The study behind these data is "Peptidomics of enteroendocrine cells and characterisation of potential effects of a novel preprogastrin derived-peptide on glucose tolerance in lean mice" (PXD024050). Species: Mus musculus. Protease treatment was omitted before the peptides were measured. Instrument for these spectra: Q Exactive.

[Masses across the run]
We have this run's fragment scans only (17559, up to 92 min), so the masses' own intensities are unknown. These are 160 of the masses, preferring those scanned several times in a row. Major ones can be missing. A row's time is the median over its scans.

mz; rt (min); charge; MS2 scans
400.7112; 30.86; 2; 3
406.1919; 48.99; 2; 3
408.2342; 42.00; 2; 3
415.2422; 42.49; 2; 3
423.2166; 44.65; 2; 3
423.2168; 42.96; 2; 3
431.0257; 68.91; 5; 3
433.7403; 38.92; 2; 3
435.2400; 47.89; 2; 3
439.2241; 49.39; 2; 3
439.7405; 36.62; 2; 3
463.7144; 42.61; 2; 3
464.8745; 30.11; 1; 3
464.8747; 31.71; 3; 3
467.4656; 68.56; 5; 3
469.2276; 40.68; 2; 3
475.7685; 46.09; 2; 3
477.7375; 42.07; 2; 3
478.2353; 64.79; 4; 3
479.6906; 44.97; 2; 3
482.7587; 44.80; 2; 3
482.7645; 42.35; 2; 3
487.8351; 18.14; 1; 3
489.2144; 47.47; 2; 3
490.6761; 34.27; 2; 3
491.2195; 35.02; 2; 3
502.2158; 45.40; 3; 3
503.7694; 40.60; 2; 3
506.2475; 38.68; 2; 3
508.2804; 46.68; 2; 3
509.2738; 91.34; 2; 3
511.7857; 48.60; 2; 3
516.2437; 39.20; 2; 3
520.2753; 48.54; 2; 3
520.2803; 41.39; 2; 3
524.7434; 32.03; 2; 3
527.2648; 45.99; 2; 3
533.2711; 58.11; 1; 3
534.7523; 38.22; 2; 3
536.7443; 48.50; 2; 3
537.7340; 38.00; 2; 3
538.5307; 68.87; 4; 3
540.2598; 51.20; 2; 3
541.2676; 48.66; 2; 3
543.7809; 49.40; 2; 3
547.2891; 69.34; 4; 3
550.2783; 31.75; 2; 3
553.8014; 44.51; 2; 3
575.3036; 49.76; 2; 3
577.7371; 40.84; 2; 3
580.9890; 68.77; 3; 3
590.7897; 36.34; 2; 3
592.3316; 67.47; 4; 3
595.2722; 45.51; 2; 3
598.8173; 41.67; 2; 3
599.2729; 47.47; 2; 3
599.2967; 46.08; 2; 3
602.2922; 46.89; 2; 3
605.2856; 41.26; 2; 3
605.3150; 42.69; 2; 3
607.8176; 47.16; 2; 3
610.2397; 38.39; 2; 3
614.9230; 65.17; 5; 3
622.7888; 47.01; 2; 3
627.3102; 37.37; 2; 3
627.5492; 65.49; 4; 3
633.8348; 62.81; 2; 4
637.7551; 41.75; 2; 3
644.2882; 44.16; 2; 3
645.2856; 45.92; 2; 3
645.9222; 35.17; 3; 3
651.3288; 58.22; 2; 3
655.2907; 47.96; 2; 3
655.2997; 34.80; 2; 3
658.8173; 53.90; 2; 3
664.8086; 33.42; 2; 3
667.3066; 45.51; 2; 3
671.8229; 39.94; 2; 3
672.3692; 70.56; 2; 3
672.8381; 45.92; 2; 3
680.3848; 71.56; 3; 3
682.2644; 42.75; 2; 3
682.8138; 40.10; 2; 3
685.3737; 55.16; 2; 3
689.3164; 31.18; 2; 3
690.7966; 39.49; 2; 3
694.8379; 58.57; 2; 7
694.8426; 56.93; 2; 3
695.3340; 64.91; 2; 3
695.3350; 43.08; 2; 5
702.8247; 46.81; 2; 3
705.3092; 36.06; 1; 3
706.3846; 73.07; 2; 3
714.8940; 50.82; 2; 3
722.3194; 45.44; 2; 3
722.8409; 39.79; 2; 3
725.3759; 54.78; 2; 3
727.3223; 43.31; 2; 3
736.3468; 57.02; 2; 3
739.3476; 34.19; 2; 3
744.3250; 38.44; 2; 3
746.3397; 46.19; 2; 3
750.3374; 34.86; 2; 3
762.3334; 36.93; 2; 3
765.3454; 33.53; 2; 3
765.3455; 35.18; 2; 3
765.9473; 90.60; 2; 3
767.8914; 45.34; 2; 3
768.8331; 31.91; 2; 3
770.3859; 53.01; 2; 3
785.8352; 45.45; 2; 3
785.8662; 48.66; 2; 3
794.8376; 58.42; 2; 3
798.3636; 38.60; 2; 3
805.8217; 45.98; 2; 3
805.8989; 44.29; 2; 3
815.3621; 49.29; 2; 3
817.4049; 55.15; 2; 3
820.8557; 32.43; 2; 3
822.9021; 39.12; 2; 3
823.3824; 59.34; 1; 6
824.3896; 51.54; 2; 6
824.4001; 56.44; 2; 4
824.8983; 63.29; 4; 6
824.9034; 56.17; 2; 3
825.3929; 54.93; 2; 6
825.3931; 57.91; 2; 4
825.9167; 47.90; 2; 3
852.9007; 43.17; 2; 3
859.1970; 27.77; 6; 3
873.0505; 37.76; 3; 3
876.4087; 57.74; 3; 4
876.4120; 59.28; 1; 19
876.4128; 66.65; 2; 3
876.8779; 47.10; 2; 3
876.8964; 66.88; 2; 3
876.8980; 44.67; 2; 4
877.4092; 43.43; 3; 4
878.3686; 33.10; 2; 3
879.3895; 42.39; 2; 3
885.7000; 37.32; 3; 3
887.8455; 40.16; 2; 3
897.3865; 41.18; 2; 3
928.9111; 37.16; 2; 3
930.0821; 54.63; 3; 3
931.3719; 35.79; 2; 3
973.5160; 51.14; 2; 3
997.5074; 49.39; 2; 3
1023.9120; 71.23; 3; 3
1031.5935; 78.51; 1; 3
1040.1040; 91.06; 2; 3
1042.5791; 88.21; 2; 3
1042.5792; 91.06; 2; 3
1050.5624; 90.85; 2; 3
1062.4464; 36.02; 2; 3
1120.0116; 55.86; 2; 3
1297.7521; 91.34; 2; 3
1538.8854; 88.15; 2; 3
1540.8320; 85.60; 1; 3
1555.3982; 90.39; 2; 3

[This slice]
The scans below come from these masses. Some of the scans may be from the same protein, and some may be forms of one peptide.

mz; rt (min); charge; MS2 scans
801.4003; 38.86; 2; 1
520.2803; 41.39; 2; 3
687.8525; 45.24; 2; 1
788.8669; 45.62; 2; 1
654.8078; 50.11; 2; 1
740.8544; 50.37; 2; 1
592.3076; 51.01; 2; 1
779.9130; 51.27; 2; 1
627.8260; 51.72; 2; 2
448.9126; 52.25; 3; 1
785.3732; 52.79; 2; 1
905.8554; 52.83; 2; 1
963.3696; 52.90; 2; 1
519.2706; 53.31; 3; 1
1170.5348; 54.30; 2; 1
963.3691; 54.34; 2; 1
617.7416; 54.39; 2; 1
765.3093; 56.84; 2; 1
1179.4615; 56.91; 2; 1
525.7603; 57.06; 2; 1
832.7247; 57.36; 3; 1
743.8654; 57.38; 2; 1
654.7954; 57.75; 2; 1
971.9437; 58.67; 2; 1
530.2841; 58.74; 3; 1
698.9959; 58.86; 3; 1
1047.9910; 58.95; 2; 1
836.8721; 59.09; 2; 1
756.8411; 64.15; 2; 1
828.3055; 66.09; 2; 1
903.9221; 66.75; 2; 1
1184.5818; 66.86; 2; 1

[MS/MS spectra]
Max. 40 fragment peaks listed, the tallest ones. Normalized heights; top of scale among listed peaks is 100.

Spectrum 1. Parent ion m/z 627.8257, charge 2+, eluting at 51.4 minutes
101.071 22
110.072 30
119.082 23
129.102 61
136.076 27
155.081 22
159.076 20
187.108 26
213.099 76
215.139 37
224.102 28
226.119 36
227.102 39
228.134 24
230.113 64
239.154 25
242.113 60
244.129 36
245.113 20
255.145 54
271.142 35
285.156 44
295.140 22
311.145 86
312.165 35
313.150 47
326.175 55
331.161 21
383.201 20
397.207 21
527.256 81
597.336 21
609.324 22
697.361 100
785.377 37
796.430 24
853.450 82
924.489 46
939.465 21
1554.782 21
Matches: {"ASTAAGVAVGSAVGH": "confident, 99%"}
Source protein: Coiled-coil-helix-coiled-coil-helix domain containing 10 (Chchd10, Q7TNL9)
Ion assignments: 697.36 -> y8; 853.45 -> y10; 527.26 -> y6; 213.10 -> y2; 242.11 -> b3-H2O; 313.15 -> b4-H2O; 924.49 -> y11; 244.13 -> int TAA; 226.12 -> int TAA-H2O; 312.17 -> y3; 110.07 -> immonium H; 796.43 -> y9; 228.13 -> int AGV; 331.16 -> b4; 383.20 -> y4; 159.08 -> b2

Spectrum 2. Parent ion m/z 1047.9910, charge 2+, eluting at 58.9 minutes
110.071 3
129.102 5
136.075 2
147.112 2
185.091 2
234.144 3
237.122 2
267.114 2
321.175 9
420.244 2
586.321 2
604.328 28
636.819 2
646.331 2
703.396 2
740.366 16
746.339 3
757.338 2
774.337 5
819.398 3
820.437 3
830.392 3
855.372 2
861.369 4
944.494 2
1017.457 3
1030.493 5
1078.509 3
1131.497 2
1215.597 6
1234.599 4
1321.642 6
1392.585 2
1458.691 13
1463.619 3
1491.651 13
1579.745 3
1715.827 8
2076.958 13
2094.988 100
Matches: {"TYDSGIHSGVNTC[+57.0215]VPSVSSK": "confident, 99%"}
Source protein: Junction plakoglobin (Jup, Q02257)
Ion assignments: 604.33 -> y6; 1458.69 -> y14; 1491.65 -> b14; 321.18 -> y3; 1715.83 -> y17; 1321.64 -> y13; 774.34 -> b7; 129.10 -> y1-H2O; 1234.60 -> y12; 861.37 -> b8; 110.07 -> immonium H; 234.14 -> y2; 746.34 -> a7; 1017.46 -> b10; 1078.51 -> y10; 586.32 -> y6-H2O; 1392.59 -> b13; 136.08 -> immonium Y; 1131.50 -> b11; 703.40 -> y7; 147.11 -> y1; 420.24 -> y4; 185.09 -> int PS; 237.12 -> a2

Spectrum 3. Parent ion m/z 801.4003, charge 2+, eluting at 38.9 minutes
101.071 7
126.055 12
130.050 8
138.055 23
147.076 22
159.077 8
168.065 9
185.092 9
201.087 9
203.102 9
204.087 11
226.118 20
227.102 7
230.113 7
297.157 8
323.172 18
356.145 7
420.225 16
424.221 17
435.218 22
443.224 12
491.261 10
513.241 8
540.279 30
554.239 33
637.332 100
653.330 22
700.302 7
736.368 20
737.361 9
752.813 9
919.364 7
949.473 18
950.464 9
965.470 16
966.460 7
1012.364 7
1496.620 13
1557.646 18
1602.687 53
Matches: {"SAAPPQTPGSAPPPQAQ": "confident, 99%"}
Source protein: Programmed cell death 6-interacting protein (Pdcd6ip, Q9WU78)
Ion assignments: 637.33 -> y6; 540.28 -> y5; 653.33 -> b7; 147.08 -> y1; 226.12 -> int PQ; 949.47 -> y10; 323.17 -> int PPQ; 424.22 -> b5; 420.23 -> int PPPQ; 965.47 -> b11; 443.22 -> y4; 491.26 -> int PPPQA; 201.09 -> y2-NH3; 297.16 -> int PQA; 130.05 -> y1-NH3; 159.08 -> b2; 230.11 -> b3; 101.07 -> immonium Q

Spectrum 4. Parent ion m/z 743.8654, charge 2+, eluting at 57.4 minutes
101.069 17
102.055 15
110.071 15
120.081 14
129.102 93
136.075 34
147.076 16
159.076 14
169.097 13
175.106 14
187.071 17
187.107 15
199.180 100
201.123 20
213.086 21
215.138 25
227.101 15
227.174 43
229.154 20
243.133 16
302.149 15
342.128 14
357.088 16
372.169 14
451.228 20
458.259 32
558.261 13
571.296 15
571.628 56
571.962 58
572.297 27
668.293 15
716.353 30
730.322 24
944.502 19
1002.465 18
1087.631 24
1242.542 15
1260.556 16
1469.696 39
Matches: {"LIEEGSKPEDVDGV": "fairly confident, 90%"}
Source protein: Peroxisomal bifunctional enzyme (Ehhadh, Q9DBM2)
Ion assignments: 199.18 -> a2; 227.17 -> b2; 730.32 -> y7; 1002.47 -> y10; 1260.56 -> y12; 1242.54 -> y12-H2O; 102.06 -> immonium E; 175.11 -> y2; 342.13 -> int PED

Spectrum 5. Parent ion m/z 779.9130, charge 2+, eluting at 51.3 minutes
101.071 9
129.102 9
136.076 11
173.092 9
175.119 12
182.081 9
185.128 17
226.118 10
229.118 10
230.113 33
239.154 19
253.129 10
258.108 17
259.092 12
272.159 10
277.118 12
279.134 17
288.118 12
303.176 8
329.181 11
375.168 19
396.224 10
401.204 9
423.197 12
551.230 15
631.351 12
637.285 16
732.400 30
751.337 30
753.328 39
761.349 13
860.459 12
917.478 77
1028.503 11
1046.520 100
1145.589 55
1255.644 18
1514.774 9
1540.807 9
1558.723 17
Matches: {"LATQVEGQTTNLQR": "confident, 99%"}
Source protein: Junction plakoglobin (Jup, Q02257)
Ion assignments: 1046.52 -> y9; 917.48 -> y8; 1145.59 -> y10; 230.11 -> int TQ; 732.40 -> y6; 1255.64 -> y11-H2O; 185.13 -> b2; 860.46 -> y7; 175.12 -> y1; 631.35 -> y5; 1028.50 -> y9-H2O; 329.18 -> int TQV; 396.22 -> b4-H2O; 229.12 -> int VE; 101.07 -> immonium Q; 173.09 -> int AT; 303.18 -> y2

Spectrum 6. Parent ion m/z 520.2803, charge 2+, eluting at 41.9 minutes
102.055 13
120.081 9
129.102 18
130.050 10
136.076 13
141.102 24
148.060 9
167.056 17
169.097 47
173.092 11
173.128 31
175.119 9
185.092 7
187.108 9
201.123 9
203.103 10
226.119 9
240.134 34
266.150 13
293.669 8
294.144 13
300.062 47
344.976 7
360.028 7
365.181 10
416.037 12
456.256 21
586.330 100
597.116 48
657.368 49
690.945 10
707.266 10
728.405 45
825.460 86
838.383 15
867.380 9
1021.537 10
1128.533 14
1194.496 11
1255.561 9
Matches: {"[+42.0106]-ATPAAPASGVR": "confident, 98%"}
Source protein: Protein YIPF3 (Yipf3, Q3UDR8)
Ion assignments: 586.33 -> y6; 825.46 -> y9; 657.37 -> y7; 728.41 -> y8; 240.13 -> int PAA; 294.14 -> b3-H2O; 365.18 -> b4-H2O; 187.11 -> a2; 175.12 -> y1; 293.67 -> y6²⁺

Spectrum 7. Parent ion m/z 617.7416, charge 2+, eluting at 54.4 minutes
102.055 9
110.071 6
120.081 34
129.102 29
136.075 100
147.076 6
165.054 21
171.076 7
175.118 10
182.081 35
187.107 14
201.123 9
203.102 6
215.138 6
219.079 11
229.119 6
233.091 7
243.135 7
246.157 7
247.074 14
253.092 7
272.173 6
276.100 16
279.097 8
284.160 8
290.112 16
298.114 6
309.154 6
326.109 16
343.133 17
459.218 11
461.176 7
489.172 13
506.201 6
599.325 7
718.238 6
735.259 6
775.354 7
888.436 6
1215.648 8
Matches: {"GGGGNYNDFGNY": "fairly confident, 90%"}
Source protein: Heterogeneous nuclear ribonucleoprotein A3 (Hnrnpa3, Q8BG05)
Ion assignments: 136.08 -> immonium Y; 182.08 -> y1; 120.08 -> immonium F; 343.13 -> b5; 326.11 -> b5-NH3; 489.17 -> b6-NH3; 279.10 -> y2-NH3; 506.20 -> b6; 718.24 -> b8-NH3; 735.26 -> b8

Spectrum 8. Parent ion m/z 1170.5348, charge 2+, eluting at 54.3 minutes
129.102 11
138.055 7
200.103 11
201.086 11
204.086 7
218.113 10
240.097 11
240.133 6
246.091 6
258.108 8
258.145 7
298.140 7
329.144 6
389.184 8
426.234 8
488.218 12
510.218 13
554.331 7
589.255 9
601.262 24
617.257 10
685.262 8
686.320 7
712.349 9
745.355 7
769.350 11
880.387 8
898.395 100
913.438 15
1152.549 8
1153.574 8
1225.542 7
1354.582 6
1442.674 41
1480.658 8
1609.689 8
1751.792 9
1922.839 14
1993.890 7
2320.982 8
Matches: {"KMEPDPAEPPSTTVEAANGAEQA": "fairly confident, 90%"}
Source protein: Smoothelin (Smtn, Q921U8)
Ion assignments: 898.40 -> b8; 1442.67 -> y15; 601.26 -> b5; 510.22 -> int PDPAE; 240.10 -> int EQ-H2O; 201.09 -> y2-NH3; 769.35 -> b7; 200.10 -> y2-H2O; 218.11 -> y2; 1751.79 -> b17; 589.26 -> y6; 880.39 -> b8-H2O; 258.11 -> int EQ; 389.18 -> b3; 298.14 -> int PAE; 1993.89 -> b20; 329.14 -> y3-H2O

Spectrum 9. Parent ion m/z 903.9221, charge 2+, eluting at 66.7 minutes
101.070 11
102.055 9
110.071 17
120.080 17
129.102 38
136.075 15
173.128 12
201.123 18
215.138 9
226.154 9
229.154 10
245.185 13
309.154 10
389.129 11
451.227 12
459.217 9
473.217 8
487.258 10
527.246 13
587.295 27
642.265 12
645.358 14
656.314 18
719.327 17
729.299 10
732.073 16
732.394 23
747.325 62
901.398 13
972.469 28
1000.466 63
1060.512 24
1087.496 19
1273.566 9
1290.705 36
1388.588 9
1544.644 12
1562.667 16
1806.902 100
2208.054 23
Matches: {"VREAMC[+57.0215]PGVSGEDSSLL": "confident, 99%"}
Source protein: Junction plakoglobin (Jup, Q02257)
Ion assignments: 1000.47 -> b9; 747.33 -> b6; 972.47 -> a9; 587.30 -> b5; 1060.51 -> y11; 1087.50 -> b10; 719.33 -> a6; 527.25 -> int PGVSGE; 901.40 -> b8; 245.19 -> y2; 1544.64 -> b15-H2O; 389.13 -> int MC[+57.0215]P; 1273.57 -> b12; 1388.59 -> b13; 102.06 -> immonium E

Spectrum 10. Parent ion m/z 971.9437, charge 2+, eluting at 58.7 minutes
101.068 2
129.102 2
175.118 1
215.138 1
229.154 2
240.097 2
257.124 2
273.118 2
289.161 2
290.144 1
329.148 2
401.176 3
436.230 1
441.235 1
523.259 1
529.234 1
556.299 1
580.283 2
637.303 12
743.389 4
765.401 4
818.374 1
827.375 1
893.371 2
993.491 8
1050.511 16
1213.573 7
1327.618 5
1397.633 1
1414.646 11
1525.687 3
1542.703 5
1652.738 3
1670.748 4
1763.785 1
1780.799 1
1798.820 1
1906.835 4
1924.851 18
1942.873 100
Matches: {"SGQQQSNYGPMKGGSFGGR": "confident, 99%"}
Source protein: Heterogeneous nuclear ribonucleoprotein A3 (Hnrnpa3, Q8BG05)
Ion assignments: 1942.87 -> p; 1050.51 -> y11; 637.30 -> y7; 1414.65 -> y14; 993.49 -> y10; 1213.57 -> y12; 1327.62 -> y13; 1542.70 -> y15; 765.40 -> y8; 1525.69 -> y15-NH3; 401.18 -> b4; 273.12 -> b3; 580.28 -> y6; 289.16 -> y3; 893.37 -> b8; 257.12 -> int QQ; 827.38 -> y16-NH3²⁺; 1397.63 -> y14-NH3; 523.26 -> y5; 436.23 -> y4; 1780.80 -> y17-H2O; 1798.82 -> y17; 175.12 -> y1; 529.23 -> b5

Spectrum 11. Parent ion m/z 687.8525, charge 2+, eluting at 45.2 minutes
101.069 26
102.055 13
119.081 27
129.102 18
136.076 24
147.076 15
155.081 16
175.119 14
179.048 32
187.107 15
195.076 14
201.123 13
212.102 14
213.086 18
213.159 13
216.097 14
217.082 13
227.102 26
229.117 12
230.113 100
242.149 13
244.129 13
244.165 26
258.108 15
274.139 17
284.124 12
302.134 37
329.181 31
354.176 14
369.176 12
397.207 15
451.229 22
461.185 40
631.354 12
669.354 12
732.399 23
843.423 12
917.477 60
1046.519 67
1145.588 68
Relative to scan 5, the neutral mass is about 184.12 Da lighter. Shared peaks include that scan's y1, y5, y6, y8, y9 and y10.
Matches: {"TQVEGQTTNLQR": "confident, 99%"}
Source protein: Junction plakoglobin (Jup, Q02257)
Ion assignments: 230.11 -> b2; 1145.59 -> y10; 1046.52 -> y9; 917.48 -> y8; 329.18 -> b3; 101.07 -> immonium Q; 732.40 -> y6; 213.09 -> b2-NH3; 216.10 -> int TN; 212.10 -> b2-H2O; 175.12 -> y1; 242.15 -> int LQ; 102.06 -> immonium E; 201.12 -> int VE-CO; 631.35 -> y5; 843.42 -> y7-NH3; 229.12 -> int VE

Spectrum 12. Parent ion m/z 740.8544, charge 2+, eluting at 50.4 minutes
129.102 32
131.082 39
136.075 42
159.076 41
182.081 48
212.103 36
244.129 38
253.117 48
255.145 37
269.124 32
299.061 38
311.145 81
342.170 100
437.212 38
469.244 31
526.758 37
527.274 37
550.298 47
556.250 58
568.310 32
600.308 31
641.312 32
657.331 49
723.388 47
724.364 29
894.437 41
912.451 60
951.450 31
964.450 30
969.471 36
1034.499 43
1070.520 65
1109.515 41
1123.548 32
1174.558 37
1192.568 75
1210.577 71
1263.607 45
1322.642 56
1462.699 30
Matches: {"SAPRSTGPGTGTGTAY": "confident, 99%"}
Source protein: Claudin-3 (Cldn3, Q9Z0G9)
Ion assignments: 1210.58 -> b14-H2O; 1070.52 -> b12; 912.45 -> b10; 657.33 -> b7; 253.12 -> y2; 182.08 -> y1; 136.08 -> immonium Y; 894.44 -> b10-H2O; 159.08 -> b2; 131.08 -> a2; 526.76 -> b12-H2O²⁺; 969.47 -> b11; 212.10 -> int GPG; 641.31 -> b15-H2O²⁺; 600.31 -> b6

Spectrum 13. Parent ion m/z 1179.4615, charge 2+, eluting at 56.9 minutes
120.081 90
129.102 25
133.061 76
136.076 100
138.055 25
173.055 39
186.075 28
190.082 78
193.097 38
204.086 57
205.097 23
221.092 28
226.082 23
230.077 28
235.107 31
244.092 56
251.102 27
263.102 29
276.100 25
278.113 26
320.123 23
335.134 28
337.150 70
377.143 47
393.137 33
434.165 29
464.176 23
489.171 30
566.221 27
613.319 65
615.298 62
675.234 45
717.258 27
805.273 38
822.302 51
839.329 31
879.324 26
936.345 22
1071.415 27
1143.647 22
Matches: {"GYNEGGNFGGGNYGGGGNYNDFGN": "fairly confident, 90%"}
Source protein: Heterogeneous nuclear ribonucleoprotein A3 (Hnrnpa3, Q8BG05)
Ion assignments: 136.08 -> immonium Y; 120.08 -> immonium F; 190.08 -> y2; 133.06 -> y1; 337.15 -> y3; 244.09 -> int NE; 822.30 -> b8-NH3; 377.14 -> int NDF; 675.23 -> b7-NH3; 173.06 -> y2-NH3; 193.10 -> a2; 393.14 -> int YND; 235.11 -> int DF-CO; 839.33 -> b8; 263.10 -> int DF; 434.17 -> y4-H2O; 335.13 -> b3; 230.08 -> int ND; 221.09 -> b2; 1071.42 -> y11; 566.22 -> y5; 278.11 -> int YN; 879.32 -> b9-NH3; 226.08 -> int NE-H2O; 464.18 -> b4; 205.10 -> int FG; 320.12 -> y3-NH3; 936.35 -> b10-NH3

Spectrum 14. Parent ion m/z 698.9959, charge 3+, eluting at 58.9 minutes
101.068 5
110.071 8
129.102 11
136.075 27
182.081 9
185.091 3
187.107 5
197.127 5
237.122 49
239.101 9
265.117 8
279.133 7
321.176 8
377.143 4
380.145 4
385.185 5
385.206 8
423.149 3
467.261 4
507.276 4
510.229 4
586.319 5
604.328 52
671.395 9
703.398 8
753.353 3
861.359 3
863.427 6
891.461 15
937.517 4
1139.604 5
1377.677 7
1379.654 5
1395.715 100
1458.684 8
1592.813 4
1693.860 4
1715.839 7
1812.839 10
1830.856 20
Same neutral mass as scan 2, at another charge and at about the same time. Shared peaks include scan 2's y3, y6, y7, y14 and y17.
Matches: {"TYDSGIHSGVNTC[+57.0215]VPSVSSK": "fairly confident, 90%"}
Source protein: Junction plakoglobin (Jup, Q02257)
Ion assignments: 604.33 -> y6; 237.12 -> a2; 136.08 -> immonium Y; 1830.86 -> y18; 129.10 -> y1-H2O; 1812.84 -> y18-H2O; 1458.68 -> y14; 321.18 -> y3; 265.12 -> b2; 703.40 -> y7; 110.07 -> immonium H; 1715.84 -> y17; 863.43 -> y8; 197.13 -> int VP; 187.11 -> int SV; 586.32 -> y6-H2O; 507.28 -> y5; 380.15 -> b3; 423.15 -> int YDSG; 185.09 -> int PS

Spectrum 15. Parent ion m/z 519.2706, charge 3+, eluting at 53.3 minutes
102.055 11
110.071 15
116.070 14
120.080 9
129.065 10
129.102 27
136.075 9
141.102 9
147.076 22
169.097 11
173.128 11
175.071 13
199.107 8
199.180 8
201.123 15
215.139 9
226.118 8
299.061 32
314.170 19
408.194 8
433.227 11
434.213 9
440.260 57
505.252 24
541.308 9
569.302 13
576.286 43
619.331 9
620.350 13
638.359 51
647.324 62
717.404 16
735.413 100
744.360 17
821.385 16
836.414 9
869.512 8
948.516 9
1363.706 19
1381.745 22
Matches: {"SSPAAGHAAAPPTPAPR": "fairly confident, 90%"}
Source protein: Programmed cell death 6-interacting protein (Pdcd6ip, Q9WU78)
Ion assignments: 735.41 -> y7; 440.26 -> y4; 638.36 -> y6; 505.25 -> int PAAGHA; 147.08 -> a2; 1363.71 -> y15-H2O; 717.40 -> y7-H2O; 821.39 -> b10; 110.07 -> immonium H; 620.35 -> y6-H2O; 175.07 -> b2; 169.10 -> int PA; 129.07 -> int AG; 434.21 -> int PAAGH; 948.52 -> y10; 141.10 -> int PA-CO; 541.31 -> y5; 199.11 -> int PT

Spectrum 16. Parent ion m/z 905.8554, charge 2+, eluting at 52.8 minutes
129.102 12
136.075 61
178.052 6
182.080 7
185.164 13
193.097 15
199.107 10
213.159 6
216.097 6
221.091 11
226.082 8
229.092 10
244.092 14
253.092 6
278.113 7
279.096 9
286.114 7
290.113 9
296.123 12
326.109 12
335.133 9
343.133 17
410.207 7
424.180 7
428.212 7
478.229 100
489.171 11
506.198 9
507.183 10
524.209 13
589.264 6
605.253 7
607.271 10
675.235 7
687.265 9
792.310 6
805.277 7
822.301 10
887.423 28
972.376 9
Relative to scan 13, this peptide measures about 547.21 Da lighter. Recurring here: that scan's b2 and b3. Moved by the same mass: that scan's y11 to 524.21 (y6 here).
Matches: {"GYNEGGNFGGGNYGGGGNY": "fairly confident, 90%"}
Source protein: Heterogeneous nuclear ribonucleoprotein A3 (Hnrnpa3, Q8BG05)
Ion assignments: 136.08 -> immonium Y; 193.10 -> a2; 244.09 -> int EGG; 524.21 -> y6; 296.12 -> y2; 221.09 -> b2; 507.18 -> y6-NH3; 229.09 -> int GGN; 822.30 -> b8-NH3; 335.13 -> b3; 972.38 -> y11; 279.10 -> y2-NH3; 687.27 -> y7; 226.08 -> int EGG-H2O; 182.08 -> y1; 675.24 -> b7-NH3; 286.11 -> int GGGN; 278.11 -> y2-H2O

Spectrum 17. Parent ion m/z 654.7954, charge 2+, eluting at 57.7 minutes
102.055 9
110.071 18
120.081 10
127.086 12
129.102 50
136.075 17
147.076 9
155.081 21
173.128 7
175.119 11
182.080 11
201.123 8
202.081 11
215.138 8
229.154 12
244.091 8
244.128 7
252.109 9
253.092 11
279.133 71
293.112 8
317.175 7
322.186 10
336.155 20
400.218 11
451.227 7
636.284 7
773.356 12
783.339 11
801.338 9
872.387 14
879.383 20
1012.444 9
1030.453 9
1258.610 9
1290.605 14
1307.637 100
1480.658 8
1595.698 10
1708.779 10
Matches: {"GGHYGETVATGPY": "confident, 99%"}
Source protein: Constitutive coactivator of PPAR-gamma-like protein 1 (FAM120A, Q6A0A9)
Ion assignments: 279.13 -> y2; 336.16 -> y3; 110.07 -> immonium H; 136.08 -> immonium Y; 872.39 -> b9; 783.34 -> b8-H2O; 182.08 -> y1; 1030.45 -> b11; 102.06 -> immonium E; 252.11 -> b3; 1012.44 -> b11-H2O

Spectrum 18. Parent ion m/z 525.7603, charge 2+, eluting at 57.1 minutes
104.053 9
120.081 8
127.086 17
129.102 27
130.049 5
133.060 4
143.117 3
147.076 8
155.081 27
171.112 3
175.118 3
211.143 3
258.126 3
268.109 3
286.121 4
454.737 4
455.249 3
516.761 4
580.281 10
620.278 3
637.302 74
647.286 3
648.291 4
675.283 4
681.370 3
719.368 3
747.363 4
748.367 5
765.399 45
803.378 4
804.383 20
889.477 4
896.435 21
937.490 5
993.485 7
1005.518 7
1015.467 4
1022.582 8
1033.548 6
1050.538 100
Against scan 10, this peptide measures about 892.37 Da lighter. The peaks in common include scan 10's y1, y6, y7, y8 and y10.
Matches: {"GPMKGGSFGGR": "confident, 99%"}
Source protein: Heterogeneous nuclear ribonucleoprotein A3 (Hnrnpa3, Q8BG05)
Ion assignments: 637.30 -> y7; 765.40 -> y8; 155.08 -> b2; 896.44 -> y9; 127.09 -> a2; 580.28 -> y6; 104.05 -> immonium M; 120.08 -> immonium F; 993.49 -> y10; 748.37 -> y8-NH3; 286.12 -> b3; 175.12 -> y1; 268.11 -> b3-H2O; 620.28 -> y7-NH3; 258.13 -> a3

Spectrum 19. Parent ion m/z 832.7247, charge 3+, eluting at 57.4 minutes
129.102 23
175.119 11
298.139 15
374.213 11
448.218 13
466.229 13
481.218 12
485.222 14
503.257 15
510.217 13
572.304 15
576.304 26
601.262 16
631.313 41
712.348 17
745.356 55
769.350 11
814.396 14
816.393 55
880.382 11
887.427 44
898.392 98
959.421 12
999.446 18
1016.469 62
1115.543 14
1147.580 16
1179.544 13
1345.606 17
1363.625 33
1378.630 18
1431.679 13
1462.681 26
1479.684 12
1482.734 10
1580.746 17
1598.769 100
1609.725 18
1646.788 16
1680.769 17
Relative to scan 8, this peptide measures about 156.10 Da heavier. Shared peaks include scan 8's b5, b7 and b8. Moved by the same mass: scan 8's y2 to 374.21 (y3 here), y6 to 745.36 (y7 here), y15 to 1598.77 (y16 here).
Matches: {"KMEPDPAEPPSTTVEAANGAEQAR": "confident, 99%"}
Source protein: Smoothelin (Smtn, Q921U8)
Ion assignments: 1598.77 -> y16; 898.39 -> b8; 1016.47 -> y10; 816.39 -> y8; 745.36 -> y7; 887.43 -> y9; 631.31 -> y6; 1363.63 -> b13-H2O; 1462.68 -> b14-H2O; 1609.73 -> b15; 999.45 -> y10-NH3; 1580.75 -> y16-H2O; 1680.77 -> b16; 601.26 -> b5; 503.26 -> y4; 298.14 -> int PAE; 1115.54 -> y11; 510.22 -> int PDPAE; 880.38 -> b8-H2O; 374.21 -> y3; 769.35 -> b7; 175.12 -> y1

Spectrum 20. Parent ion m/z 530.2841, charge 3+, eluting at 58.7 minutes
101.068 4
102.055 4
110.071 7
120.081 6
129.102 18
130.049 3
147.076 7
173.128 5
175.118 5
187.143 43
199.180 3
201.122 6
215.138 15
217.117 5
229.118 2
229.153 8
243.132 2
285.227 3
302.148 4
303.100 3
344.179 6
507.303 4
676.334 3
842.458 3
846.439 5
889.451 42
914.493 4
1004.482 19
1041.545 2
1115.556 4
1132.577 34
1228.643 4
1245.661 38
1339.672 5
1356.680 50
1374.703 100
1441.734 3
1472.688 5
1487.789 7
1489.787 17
Matches: {"TIEIKDGRGQASTGR": "confident, 99%"}
Source protein: Smoothelin (Smtn, Q921U8)
Ion assignments: 1374.70 -> y13; 187.14 -> a2; 889.45 -> y9; 1245.66 -> y12; 1132.58 -> y11; 1004.48 -> y10; 215.14 -> b2; 1487.79 -> y14; 344.18 -> b3; 175.12 -> y1; 1115.56 -> y11-NH3; 1228.64 -> y12-NH3; 102.06 -> immonium E; 676.33 -> y7; 243.13 -> int IE

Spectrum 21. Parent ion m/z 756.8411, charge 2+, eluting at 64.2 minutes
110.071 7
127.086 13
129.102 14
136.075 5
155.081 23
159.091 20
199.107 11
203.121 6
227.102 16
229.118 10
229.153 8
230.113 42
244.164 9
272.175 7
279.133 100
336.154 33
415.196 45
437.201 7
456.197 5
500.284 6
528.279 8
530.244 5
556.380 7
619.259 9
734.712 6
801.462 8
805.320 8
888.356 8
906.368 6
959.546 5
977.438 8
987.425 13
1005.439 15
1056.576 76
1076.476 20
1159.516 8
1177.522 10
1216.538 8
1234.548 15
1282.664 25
Compared with scan 17, this peptide measures about 204.09 Da heavier. The peaks in common include that scan's y2 and y3. Shifted by that mass: that scan's b3 to 456.20 (b5 here), b9 to 1076.48 (b11 here), b11 to 1234.55 (b13 here).
Matches: {"GFGGHYGETVATGPY": "confident, 99%"}
Source protein: Constitutive coactivator of PPAR-gamma-like protein 1 (FAM120A, Q6A0A9)
Ion assignments: 279.13 -> y2; 230.11 -> int ATG; 336.15 -> y3; 155.08 -> int GP; 1076.48 -> b11; 1005.44 -> b10; 1234.55 -> b13; 127.09 -> int GP-CO; 987.43 -> b10-H2O; 1177.52 -> b12; 619.26 -> b6; 1216.54 -> b13-H2O; 1159.52 -> b12-H2O; 805.32 -> b8; 888.36 -> b9-H2O; 977.44 -> a10; 437.20 -> y4; 110.07 -> immonium H; 906.37 -> b9; 136.08 -> immonium Y; 456.20 -> b5

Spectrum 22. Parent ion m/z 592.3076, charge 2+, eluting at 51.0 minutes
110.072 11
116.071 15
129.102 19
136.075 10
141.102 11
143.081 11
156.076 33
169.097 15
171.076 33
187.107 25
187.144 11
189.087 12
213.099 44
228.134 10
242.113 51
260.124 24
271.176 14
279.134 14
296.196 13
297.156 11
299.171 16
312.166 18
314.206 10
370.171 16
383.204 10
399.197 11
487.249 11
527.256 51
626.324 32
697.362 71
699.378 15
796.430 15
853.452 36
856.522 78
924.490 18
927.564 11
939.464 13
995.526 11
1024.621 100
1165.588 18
Relative to scan 1, this peptide measures about 71.04 Da lighter. Recurring here: scan 1's y2, y3, y4, y6, y8, y9, y10 and y11. Shifted by that mass: scan 1's b4 to 260.12 (b3 here).
Matches: {"STAAGVAVGSAVGH": "confident, 99%"}
Source protein: Coiled-coil-helix-coiled-coil-helix domain containing 10 (Chchd10, Q7TNL9)
Ion assignments: 697.36 -> y8; 242.11 -> b3-H2O; 527.26 -> y6; 213.10 -> y2; 853.45 -> y10; 171.08 -> b2-H2O; 156.08 -> y1; 626.32 -> y7; 260.12 -> b3; 924.49 -> y11; 312.17 -> y3; 299.17 -> int AAGV; 370.17 -> b5-H2O; 796.43 -> y9; 189.09 -> b2; 110.07 -> immonium H; 143.08 -> int AA; 995.53 -> y12; 487.25 -> b6; 228.13 -> int AGV; 383.20 -> y4

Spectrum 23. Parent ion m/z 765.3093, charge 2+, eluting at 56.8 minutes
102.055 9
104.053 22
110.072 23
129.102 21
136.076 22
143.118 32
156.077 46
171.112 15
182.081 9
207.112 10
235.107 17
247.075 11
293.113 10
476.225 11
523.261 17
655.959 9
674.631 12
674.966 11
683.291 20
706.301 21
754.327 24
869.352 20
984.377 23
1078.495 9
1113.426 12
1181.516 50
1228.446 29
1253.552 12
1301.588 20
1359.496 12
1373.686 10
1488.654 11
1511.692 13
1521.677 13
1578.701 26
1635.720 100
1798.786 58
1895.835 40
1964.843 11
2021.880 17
Matches: {"GIMDEDDAC[+57.0215]GRQY": "fairly confident, 90%"}
Source protein: Junction plakoglobin (Jup, Q02257)
Ion assignments: 143.12 -> a2; 1228.45 -> y10; 754.33 -> y6; 984.38 -> y8; 136.08 -> immonium Y; 104.05 -> immonium M; 683.29 -> y5; 869.35 -> y7; 523.26 -> y4; 171.11 -> b2; 1359.50 -> y11; 1113.43 -> y9; 293.11 -> y2-NH3; 182.08 -> y1; 102.06 -> immonium E

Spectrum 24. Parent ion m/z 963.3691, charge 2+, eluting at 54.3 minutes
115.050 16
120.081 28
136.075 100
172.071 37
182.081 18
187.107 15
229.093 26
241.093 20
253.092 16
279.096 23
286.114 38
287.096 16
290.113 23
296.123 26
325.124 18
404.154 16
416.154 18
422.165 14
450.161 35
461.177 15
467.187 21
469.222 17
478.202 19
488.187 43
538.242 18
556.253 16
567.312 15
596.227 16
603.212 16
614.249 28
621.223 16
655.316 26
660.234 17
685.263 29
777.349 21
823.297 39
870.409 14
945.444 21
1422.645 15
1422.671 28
Matches: {"GGGGGGYDGYNEGGNFGGGNY": "fairly confident, 90%"}
Source protein: Heterogeneous nuclear ribonucleoprotein A3 (Hnrnpa3, Q8BG05)
Ion assignments: 136.08 -> immonium Y; 488.19 -> b7-H2O; 823.30 -> b10-H2O; 286.11 -> b5; 172.07 -> b3; 450.16 -> y5-NH3; 120.08 -> immonium F; 229.09 -> b4; 296.12 -> y2; 279.10 -> y2-NH3; 467.19 -> y5; 182.08 -> y1; 325.12 -> b6-H2O; 660.23 -> b9-H2O; 603.21 -> b8-H2O; 621.22 -> b8; 115.05 -> b2

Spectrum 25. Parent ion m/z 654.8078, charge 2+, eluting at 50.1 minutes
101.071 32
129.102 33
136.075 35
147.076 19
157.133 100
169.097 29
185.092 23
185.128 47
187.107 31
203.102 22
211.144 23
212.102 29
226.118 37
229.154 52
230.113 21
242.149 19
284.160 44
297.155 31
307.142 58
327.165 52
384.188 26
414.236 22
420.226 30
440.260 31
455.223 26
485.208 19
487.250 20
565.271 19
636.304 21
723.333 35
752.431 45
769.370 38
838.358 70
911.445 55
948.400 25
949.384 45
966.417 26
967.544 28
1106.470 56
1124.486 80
Matches: {"ALGTQDSTDIC[+57.0215]K": "confident, 99%"}
Source protein: Sorting nexin-6 (Snx6, Q6P8X1)
Ion assignments: 157.13 -> a2; 1124.49 -> y10; 838.36 -> y7; 307.14 -> y2; 1106.47 -> y10-H2O; 185.13 -> b2; 949.38 -> y8-NH3; 723.33 -> y6; 129.10 -> y1-H2O; 101.07 -> immonium Q; 420.23 -> y3; 212.10 -> int TQ-H2O; 966.42 -> y8; 948.40 -> y8-H2O; 230.11 -> int TQ; 636.30 -> y5; 242.15 -> b3

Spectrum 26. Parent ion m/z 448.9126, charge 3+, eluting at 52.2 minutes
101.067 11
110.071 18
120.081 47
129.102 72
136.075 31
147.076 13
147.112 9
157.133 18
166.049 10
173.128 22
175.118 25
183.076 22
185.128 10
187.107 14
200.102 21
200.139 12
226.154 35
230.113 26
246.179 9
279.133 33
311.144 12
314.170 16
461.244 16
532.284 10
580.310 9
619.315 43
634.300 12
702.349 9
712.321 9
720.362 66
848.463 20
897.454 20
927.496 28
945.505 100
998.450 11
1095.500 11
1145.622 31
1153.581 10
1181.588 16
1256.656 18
Matches: {"AQSLPKTSASQAR": "confident, 99%"}
Source protein: Smoothelin (Smtn, Q921U8)
Ion assignments: 945.51 -> y9; 720.36 -> y7; 619.32 -> y6; 226.15 -> int PK; 1145.62 -> y11; 927.50 -> y9-H2O; 175.12 -> y1; 183.08 -> b2-NH3; 200.10 -> b2; 848.46 -> y8; 1256.66 -> y12-NH3; 461.24 -> y4; 532.28 -> y5; 1153.58 -> b12-NH3; 702.35 -> y7-H2O

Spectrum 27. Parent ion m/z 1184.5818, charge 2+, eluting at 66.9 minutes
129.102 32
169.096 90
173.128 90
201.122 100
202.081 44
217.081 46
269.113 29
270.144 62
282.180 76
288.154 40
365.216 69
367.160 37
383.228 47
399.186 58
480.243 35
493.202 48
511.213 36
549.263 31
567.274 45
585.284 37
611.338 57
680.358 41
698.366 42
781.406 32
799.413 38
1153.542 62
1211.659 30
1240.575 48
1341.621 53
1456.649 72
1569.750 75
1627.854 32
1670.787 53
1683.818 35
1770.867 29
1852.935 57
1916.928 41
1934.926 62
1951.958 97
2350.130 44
Matches: {"SLSEPALTLDTSGKNLTEQNSY": "confident, 99%"}
Source protein: Constitutive coactivator of PPAR-gamma-like protein 1 (FAM120A, Q6A0A9)
Ion assignments: 201.12 -> b2; 1951.96 -> y18; 169.10 -> int PA; 173.13 -> a2; 282.18 -> int PAL; 1569.75 -> y14; 1456.65 -> y13; 1934.93 -> y18-NH3; 270.14 -> b3-H2O; 1153.54 -> y10; 399.19 -> b4-H2O; 611.34 -> int PALTLD; 1341.62 -> y12; 1670.79 -> y15; 493.20 -> y4-H2O; 1240.58 -> y11; 383.23 -> int PALT; 217.08 -> int SE; 567.27 -> b6-H2O; 202.08 -> int NS; 698.37 -> b7; 680.36 -> b7-H2O; 288.15 -> b3; 799.41 -> b8; 585.28 -> b6; 511.21 -> y4; 1627.85 -> b16; 781.41 -> b8-H2O; 269.11 -> y2

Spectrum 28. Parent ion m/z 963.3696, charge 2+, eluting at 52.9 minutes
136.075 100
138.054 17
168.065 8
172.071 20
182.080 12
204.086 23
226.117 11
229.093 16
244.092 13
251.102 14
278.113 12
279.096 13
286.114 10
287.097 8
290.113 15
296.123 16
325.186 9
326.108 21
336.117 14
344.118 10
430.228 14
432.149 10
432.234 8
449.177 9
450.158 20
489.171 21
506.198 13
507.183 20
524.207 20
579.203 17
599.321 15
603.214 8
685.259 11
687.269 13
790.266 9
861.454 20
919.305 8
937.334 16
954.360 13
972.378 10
Compared with scan 16, the neutral mass is about 115.03 Da heavier. Shared peaks include scan 16's y1, y2, y6, y7 and y11. Moved by the same mass: that scan's b2 to 336.12 (b3 here), b3 to 450.16 (b4 here).
Matches: {"DGYNEGGNFGGGNYGGGGNY": "fairly confident, 90%"}
Source protein: Heterogeneous nuclear ribonucleoprotein A3 (Hnrnpa3, Q8BG05)
Ion assignments: 136.08 -> immonium Y; 172.07 -> int GN; 507.18 -> y6-NH3; 524.21 -> y6; 450.16 -> b4; 579.20 -> b5; 296.12 -> y2; 229.09 -> int GGN; 937.33 -> b9-NH3; 336.12 -> b3; 954.36 -> b9; 687.27 -> y7; 279.10 -> y2-NH3; 244.09 -> int NE; 278.11 -> y2-H2O; 182.08 -> y1; 286.11 -> int GGGN; 432.15 -> b4-H2O; 972.38 -> y11; 790.27 -> b8-NH3

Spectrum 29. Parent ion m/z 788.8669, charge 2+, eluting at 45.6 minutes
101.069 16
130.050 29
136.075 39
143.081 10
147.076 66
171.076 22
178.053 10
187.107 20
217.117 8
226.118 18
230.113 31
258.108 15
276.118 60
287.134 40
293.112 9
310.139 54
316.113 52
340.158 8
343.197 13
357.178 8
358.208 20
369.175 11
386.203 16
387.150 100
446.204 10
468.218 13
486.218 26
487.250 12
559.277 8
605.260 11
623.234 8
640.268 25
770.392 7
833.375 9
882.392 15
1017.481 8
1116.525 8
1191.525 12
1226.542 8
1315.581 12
Matches: {"TQGVPQNQGDLEYQ": "fairly confident, 90%"}
Source protein: Junction plakoglobin (Jup, Q02257)
Ion assignments: 147.08 -> y1; 310.14 -> y2; 287.13 -> b3; 136.08 -> immonium Y; 230.11 -> b2; 130.05 -> y1-NH3; 640.27 -> int PQNQGD; 358.21 -> a4; 386.20 -> b4; 101.07 -> immonium Q; 468.22 -> int PQNQ; 1191.53 -> y10; 369.18 -> b4-NH3; 293.11 -> y2-NH3; 340.16 -> int PQN

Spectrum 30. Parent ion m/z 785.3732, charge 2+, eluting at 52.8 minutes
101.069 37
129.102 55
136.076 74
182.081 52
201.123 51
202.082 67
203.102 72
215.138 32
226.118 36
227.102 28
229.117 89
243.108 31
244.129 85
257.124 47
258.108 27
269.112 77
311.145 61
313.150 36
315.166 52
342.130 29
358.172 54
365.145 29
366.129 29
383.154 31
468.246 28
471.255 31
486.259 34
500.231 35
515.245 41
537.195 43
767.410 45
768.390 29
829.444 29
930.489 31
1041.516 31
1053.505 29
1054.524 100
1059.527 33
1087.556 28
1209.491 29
Matches: {"LDTSGKNLTEQNSY": "confident, 99%"}
Source protein: Constitutive coactivator of PPAR-gamma-like protein 1 (FAM120A, Q6A0A9)
Ion assignments: 229.12 -> b2; 269.11 -> y2; 136.08 -> immonium Y; 182.08 -> y1; 201.12 -> a2; 1059.53 -> b10; 930.49 -> b9; 1041.52 -> b10-H2O; 383.15 -> y3; 829.44 -> b8; 366.13 -> y3-NH3; 365.15 -> y3-H2O

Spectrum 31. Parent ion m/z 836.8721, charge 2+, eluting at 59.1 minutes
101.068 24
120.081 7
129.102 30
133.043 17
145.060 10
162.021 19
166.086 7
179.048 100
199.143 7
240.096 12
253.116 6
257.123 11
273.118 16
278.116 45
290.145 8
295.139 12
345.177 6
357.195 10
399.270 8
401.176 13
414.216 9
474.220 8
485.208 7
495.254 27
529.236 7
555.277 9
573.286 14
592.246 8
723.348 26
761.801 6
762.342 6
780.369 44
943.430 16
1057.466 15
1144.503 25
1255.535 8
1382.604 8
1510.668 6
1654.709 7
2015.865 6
Compared with scan 10, the neutral mass is about 270.14 Da lighter. Recurring here: that scan's b3, b4 and b5. Moved by the same mass: scan 10's y4 to 166.09 (y1 here), y5 to 253.12 (y2 here), y8 to 495.25 (y5 here), y10 to 723.35 (y7 here), y11 to 780.37 (y8 here).
Matches: {"SGQQQSNYGPMKGGSF": "confident, 99%"}
Source protein: Heterogeneous nuclear ribonucleoprotein A3 (Hnrnpa3, Q8BG05)
Ion assignments: 780.37 -> y8; 495.25 -> y5; 723.35 -> y7; 1144.50 -> y11; 273.12 -> b3; 943.43 -> y9; 1057.47 -> y10; 401.18 -> b4; 357.20 -> int PMK; 145.06 -> b2; 414.22 -> int GPMK; 1255.54 -> y12-NH3; 1382.60 -> y13-H2O; 166.09 -> y1; 529.24 -> b5; 120.08 -> immonium F; 253.12 -> y2; 1510.67 -> y14-H2O

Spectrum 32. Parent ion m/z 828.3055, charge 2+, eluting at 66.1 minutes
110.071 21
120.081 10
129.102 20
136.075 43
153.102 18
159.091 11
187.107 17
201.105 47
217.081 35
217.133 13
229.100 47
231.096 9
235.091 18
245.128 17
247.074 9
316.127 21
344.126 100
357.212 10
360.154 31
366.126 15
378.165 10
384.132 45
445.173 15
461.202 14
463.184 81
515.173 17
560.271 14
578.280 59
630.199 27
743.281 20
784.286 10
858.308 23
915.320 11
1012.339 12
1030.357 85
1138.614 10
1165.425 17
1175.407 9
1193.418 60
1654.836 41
Matches: {"DMHMDLDGDYPMDT": "confident, 99%"}
Source protein: Junction plakoglobin (Jup, Q02257)
Ion assignments: 344.13 -> int PMD; 1030.36 -> b9; 463.18 -> y4; 1193.42 -> b10; 201.11 -> int PM-CO; 229.10 -> int PM; 384.13 -> b3; 136.08 -> immonium Y; 217.08 -> y2-H2O; 360.15 -> int MDL; 630.20 -> b5; 858.31 -> b7; 110.07 -> immonium H; 743.28 -> b6; 235.09 -> y2; 515.17 -> b4; 1165.43 -> a10; 445.17 -> y4-H2O; 1012.34 -> b9-H2O; 1175.41 -> b10-H2O; 247.07 -> b2

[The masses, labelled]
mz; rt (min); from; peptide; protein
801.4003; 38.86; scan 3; SAAPPQTPGSAPPPQAQ; Pdcd6ip
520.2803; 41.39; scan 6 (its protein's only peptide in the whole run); [+42.0106]-ATPAAPASGVR; Yipf3 (rests on one peptide)
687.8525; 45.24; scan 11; TQVEGQTTNLQR; Jup
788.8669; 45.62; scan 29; TQGVPQNQGDLEYQ; Jup
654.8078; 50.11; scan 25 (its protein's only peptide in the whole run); ALGTQDSTDIC[+57.0215]K; Snx6 (rests on one peptide)
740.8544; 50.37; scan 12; SAPRSTGPGTGTGTAY; Cldn3
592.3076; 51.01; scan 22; STAAGVAVGSAVGH; Chchd10
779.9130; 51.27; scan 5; LATQVEGQTTNLQR; Jup
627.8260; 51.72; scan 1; ASTAAGVAVGSAVGH; Chchd10
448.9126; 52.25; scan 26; AQSLPKTSASQAR; Smtn
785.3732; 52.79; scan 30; LDTSGKNLTEQNSY; FAM120A
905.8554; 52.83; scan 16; GYNEGGNFGGGNYGGGGNY; Hnrnpa3
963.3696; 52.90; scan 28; DGYNEGGNFGGGNYGGGGNY; Hnrnpa3
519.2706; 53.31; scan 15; SSPAAGHAAAPPTPAPR; Pdcd6ip
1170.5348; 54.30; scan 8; KMEPDPAEPPSTTVEAANGAEQA; Smtn
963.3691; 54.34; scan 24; GGGGGGYDGYNEGGNFGGGNY; Hnrnpa3
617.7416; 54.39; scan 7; GGGGNYNDFGNY; Hnrnpa3
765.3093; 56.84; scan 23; GIMDEDDAC[+57.0215]GRQY; Jup
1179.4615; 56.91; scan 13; GYNEGGNFGGGNYGGGGNYNDFGN; Hnrnpa3
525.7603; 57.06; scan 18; GPMKGGSFGGR; Hnrnpa3
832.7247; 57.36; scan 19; KMEPDPAEPPSTTVEAANGAEQAR; Smtn
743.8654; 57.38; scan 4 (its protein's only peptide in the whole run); LIEEGSKPEDVDGV; Ehhadh (rests on one peptide)
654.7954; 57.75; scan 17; GGHYGETVATGPY; FAM120A
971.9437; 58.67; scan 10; SGQQQSNYGPMKGGSFGGR; Hnrnpa3
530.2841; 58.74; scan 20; TIEIKDGRGQASTGR; Smtn
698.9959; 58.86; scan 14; TYDSGIHSGVNTC[+57.0215]VPSVSSK; Jup
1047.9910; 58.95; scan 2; TYDSGIHSGVNTC[+57.0215]VPSVSSK; Jup
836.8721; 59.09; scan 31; SGQQQSNYGPMKGGSF; Hnrnpa3
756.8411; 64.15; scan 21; GFGGHYGETVATGPY; FAM120A
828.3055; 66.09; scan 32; DMHMDLDGDYPMDT; Jup
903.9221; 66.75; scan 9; VREAMC[+57.0215]PGVSGEDSSLL; Jup
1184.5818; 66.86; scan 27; SLSEPALTLDTSGKNLTEQNSY; FAM120A

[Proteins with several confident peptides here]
- Scans 1 and 22: 2 peptides of Coiled-coil-helix-coiled-coil-helix domain containing 10 (Chchd10, Q7TNL9). These scans cover residues 45-59 of its 138 residues.
- Scans 2, 5, 9, 11, 14, 23, 29 and 32: 7 peptides of Junction plakoglobin (Jup, Q02257). These scans cover residues 21-53, 62-75, 85-115 and 715-728 of its 745 residues.
- Scans 3 and 15: 2 peptides of Programmed cell death 6-interacting protein (Pdcd6ip, Q9WU78). These scans cover residues 729-745 and 784-800 of its 869 residues.
- Scans 7, 10, 13, 16, 18, 24, 28 and 31: 8 peptides of Heterogeneous nuclear ribonucleoprotein A3 (Hnrnpa3, Q8BG05). These scans cover residues 304-355 of its 379 residues.
- Scans 8, 19, 20 and 26: 4 peptides of Smoothelin (Smtn, Q921U8). These scans cover residues 460-474, 542-565 and 758-770 of its 923 residues.
- Scans 17, 21, 27 and 30: 4 peptides of Constitutive coactivator of PPAR-gamma-like protein 1 (FAM120A, Q6A0A9). These scans cover residues 395-416 and 891-905 of its 1112 residues.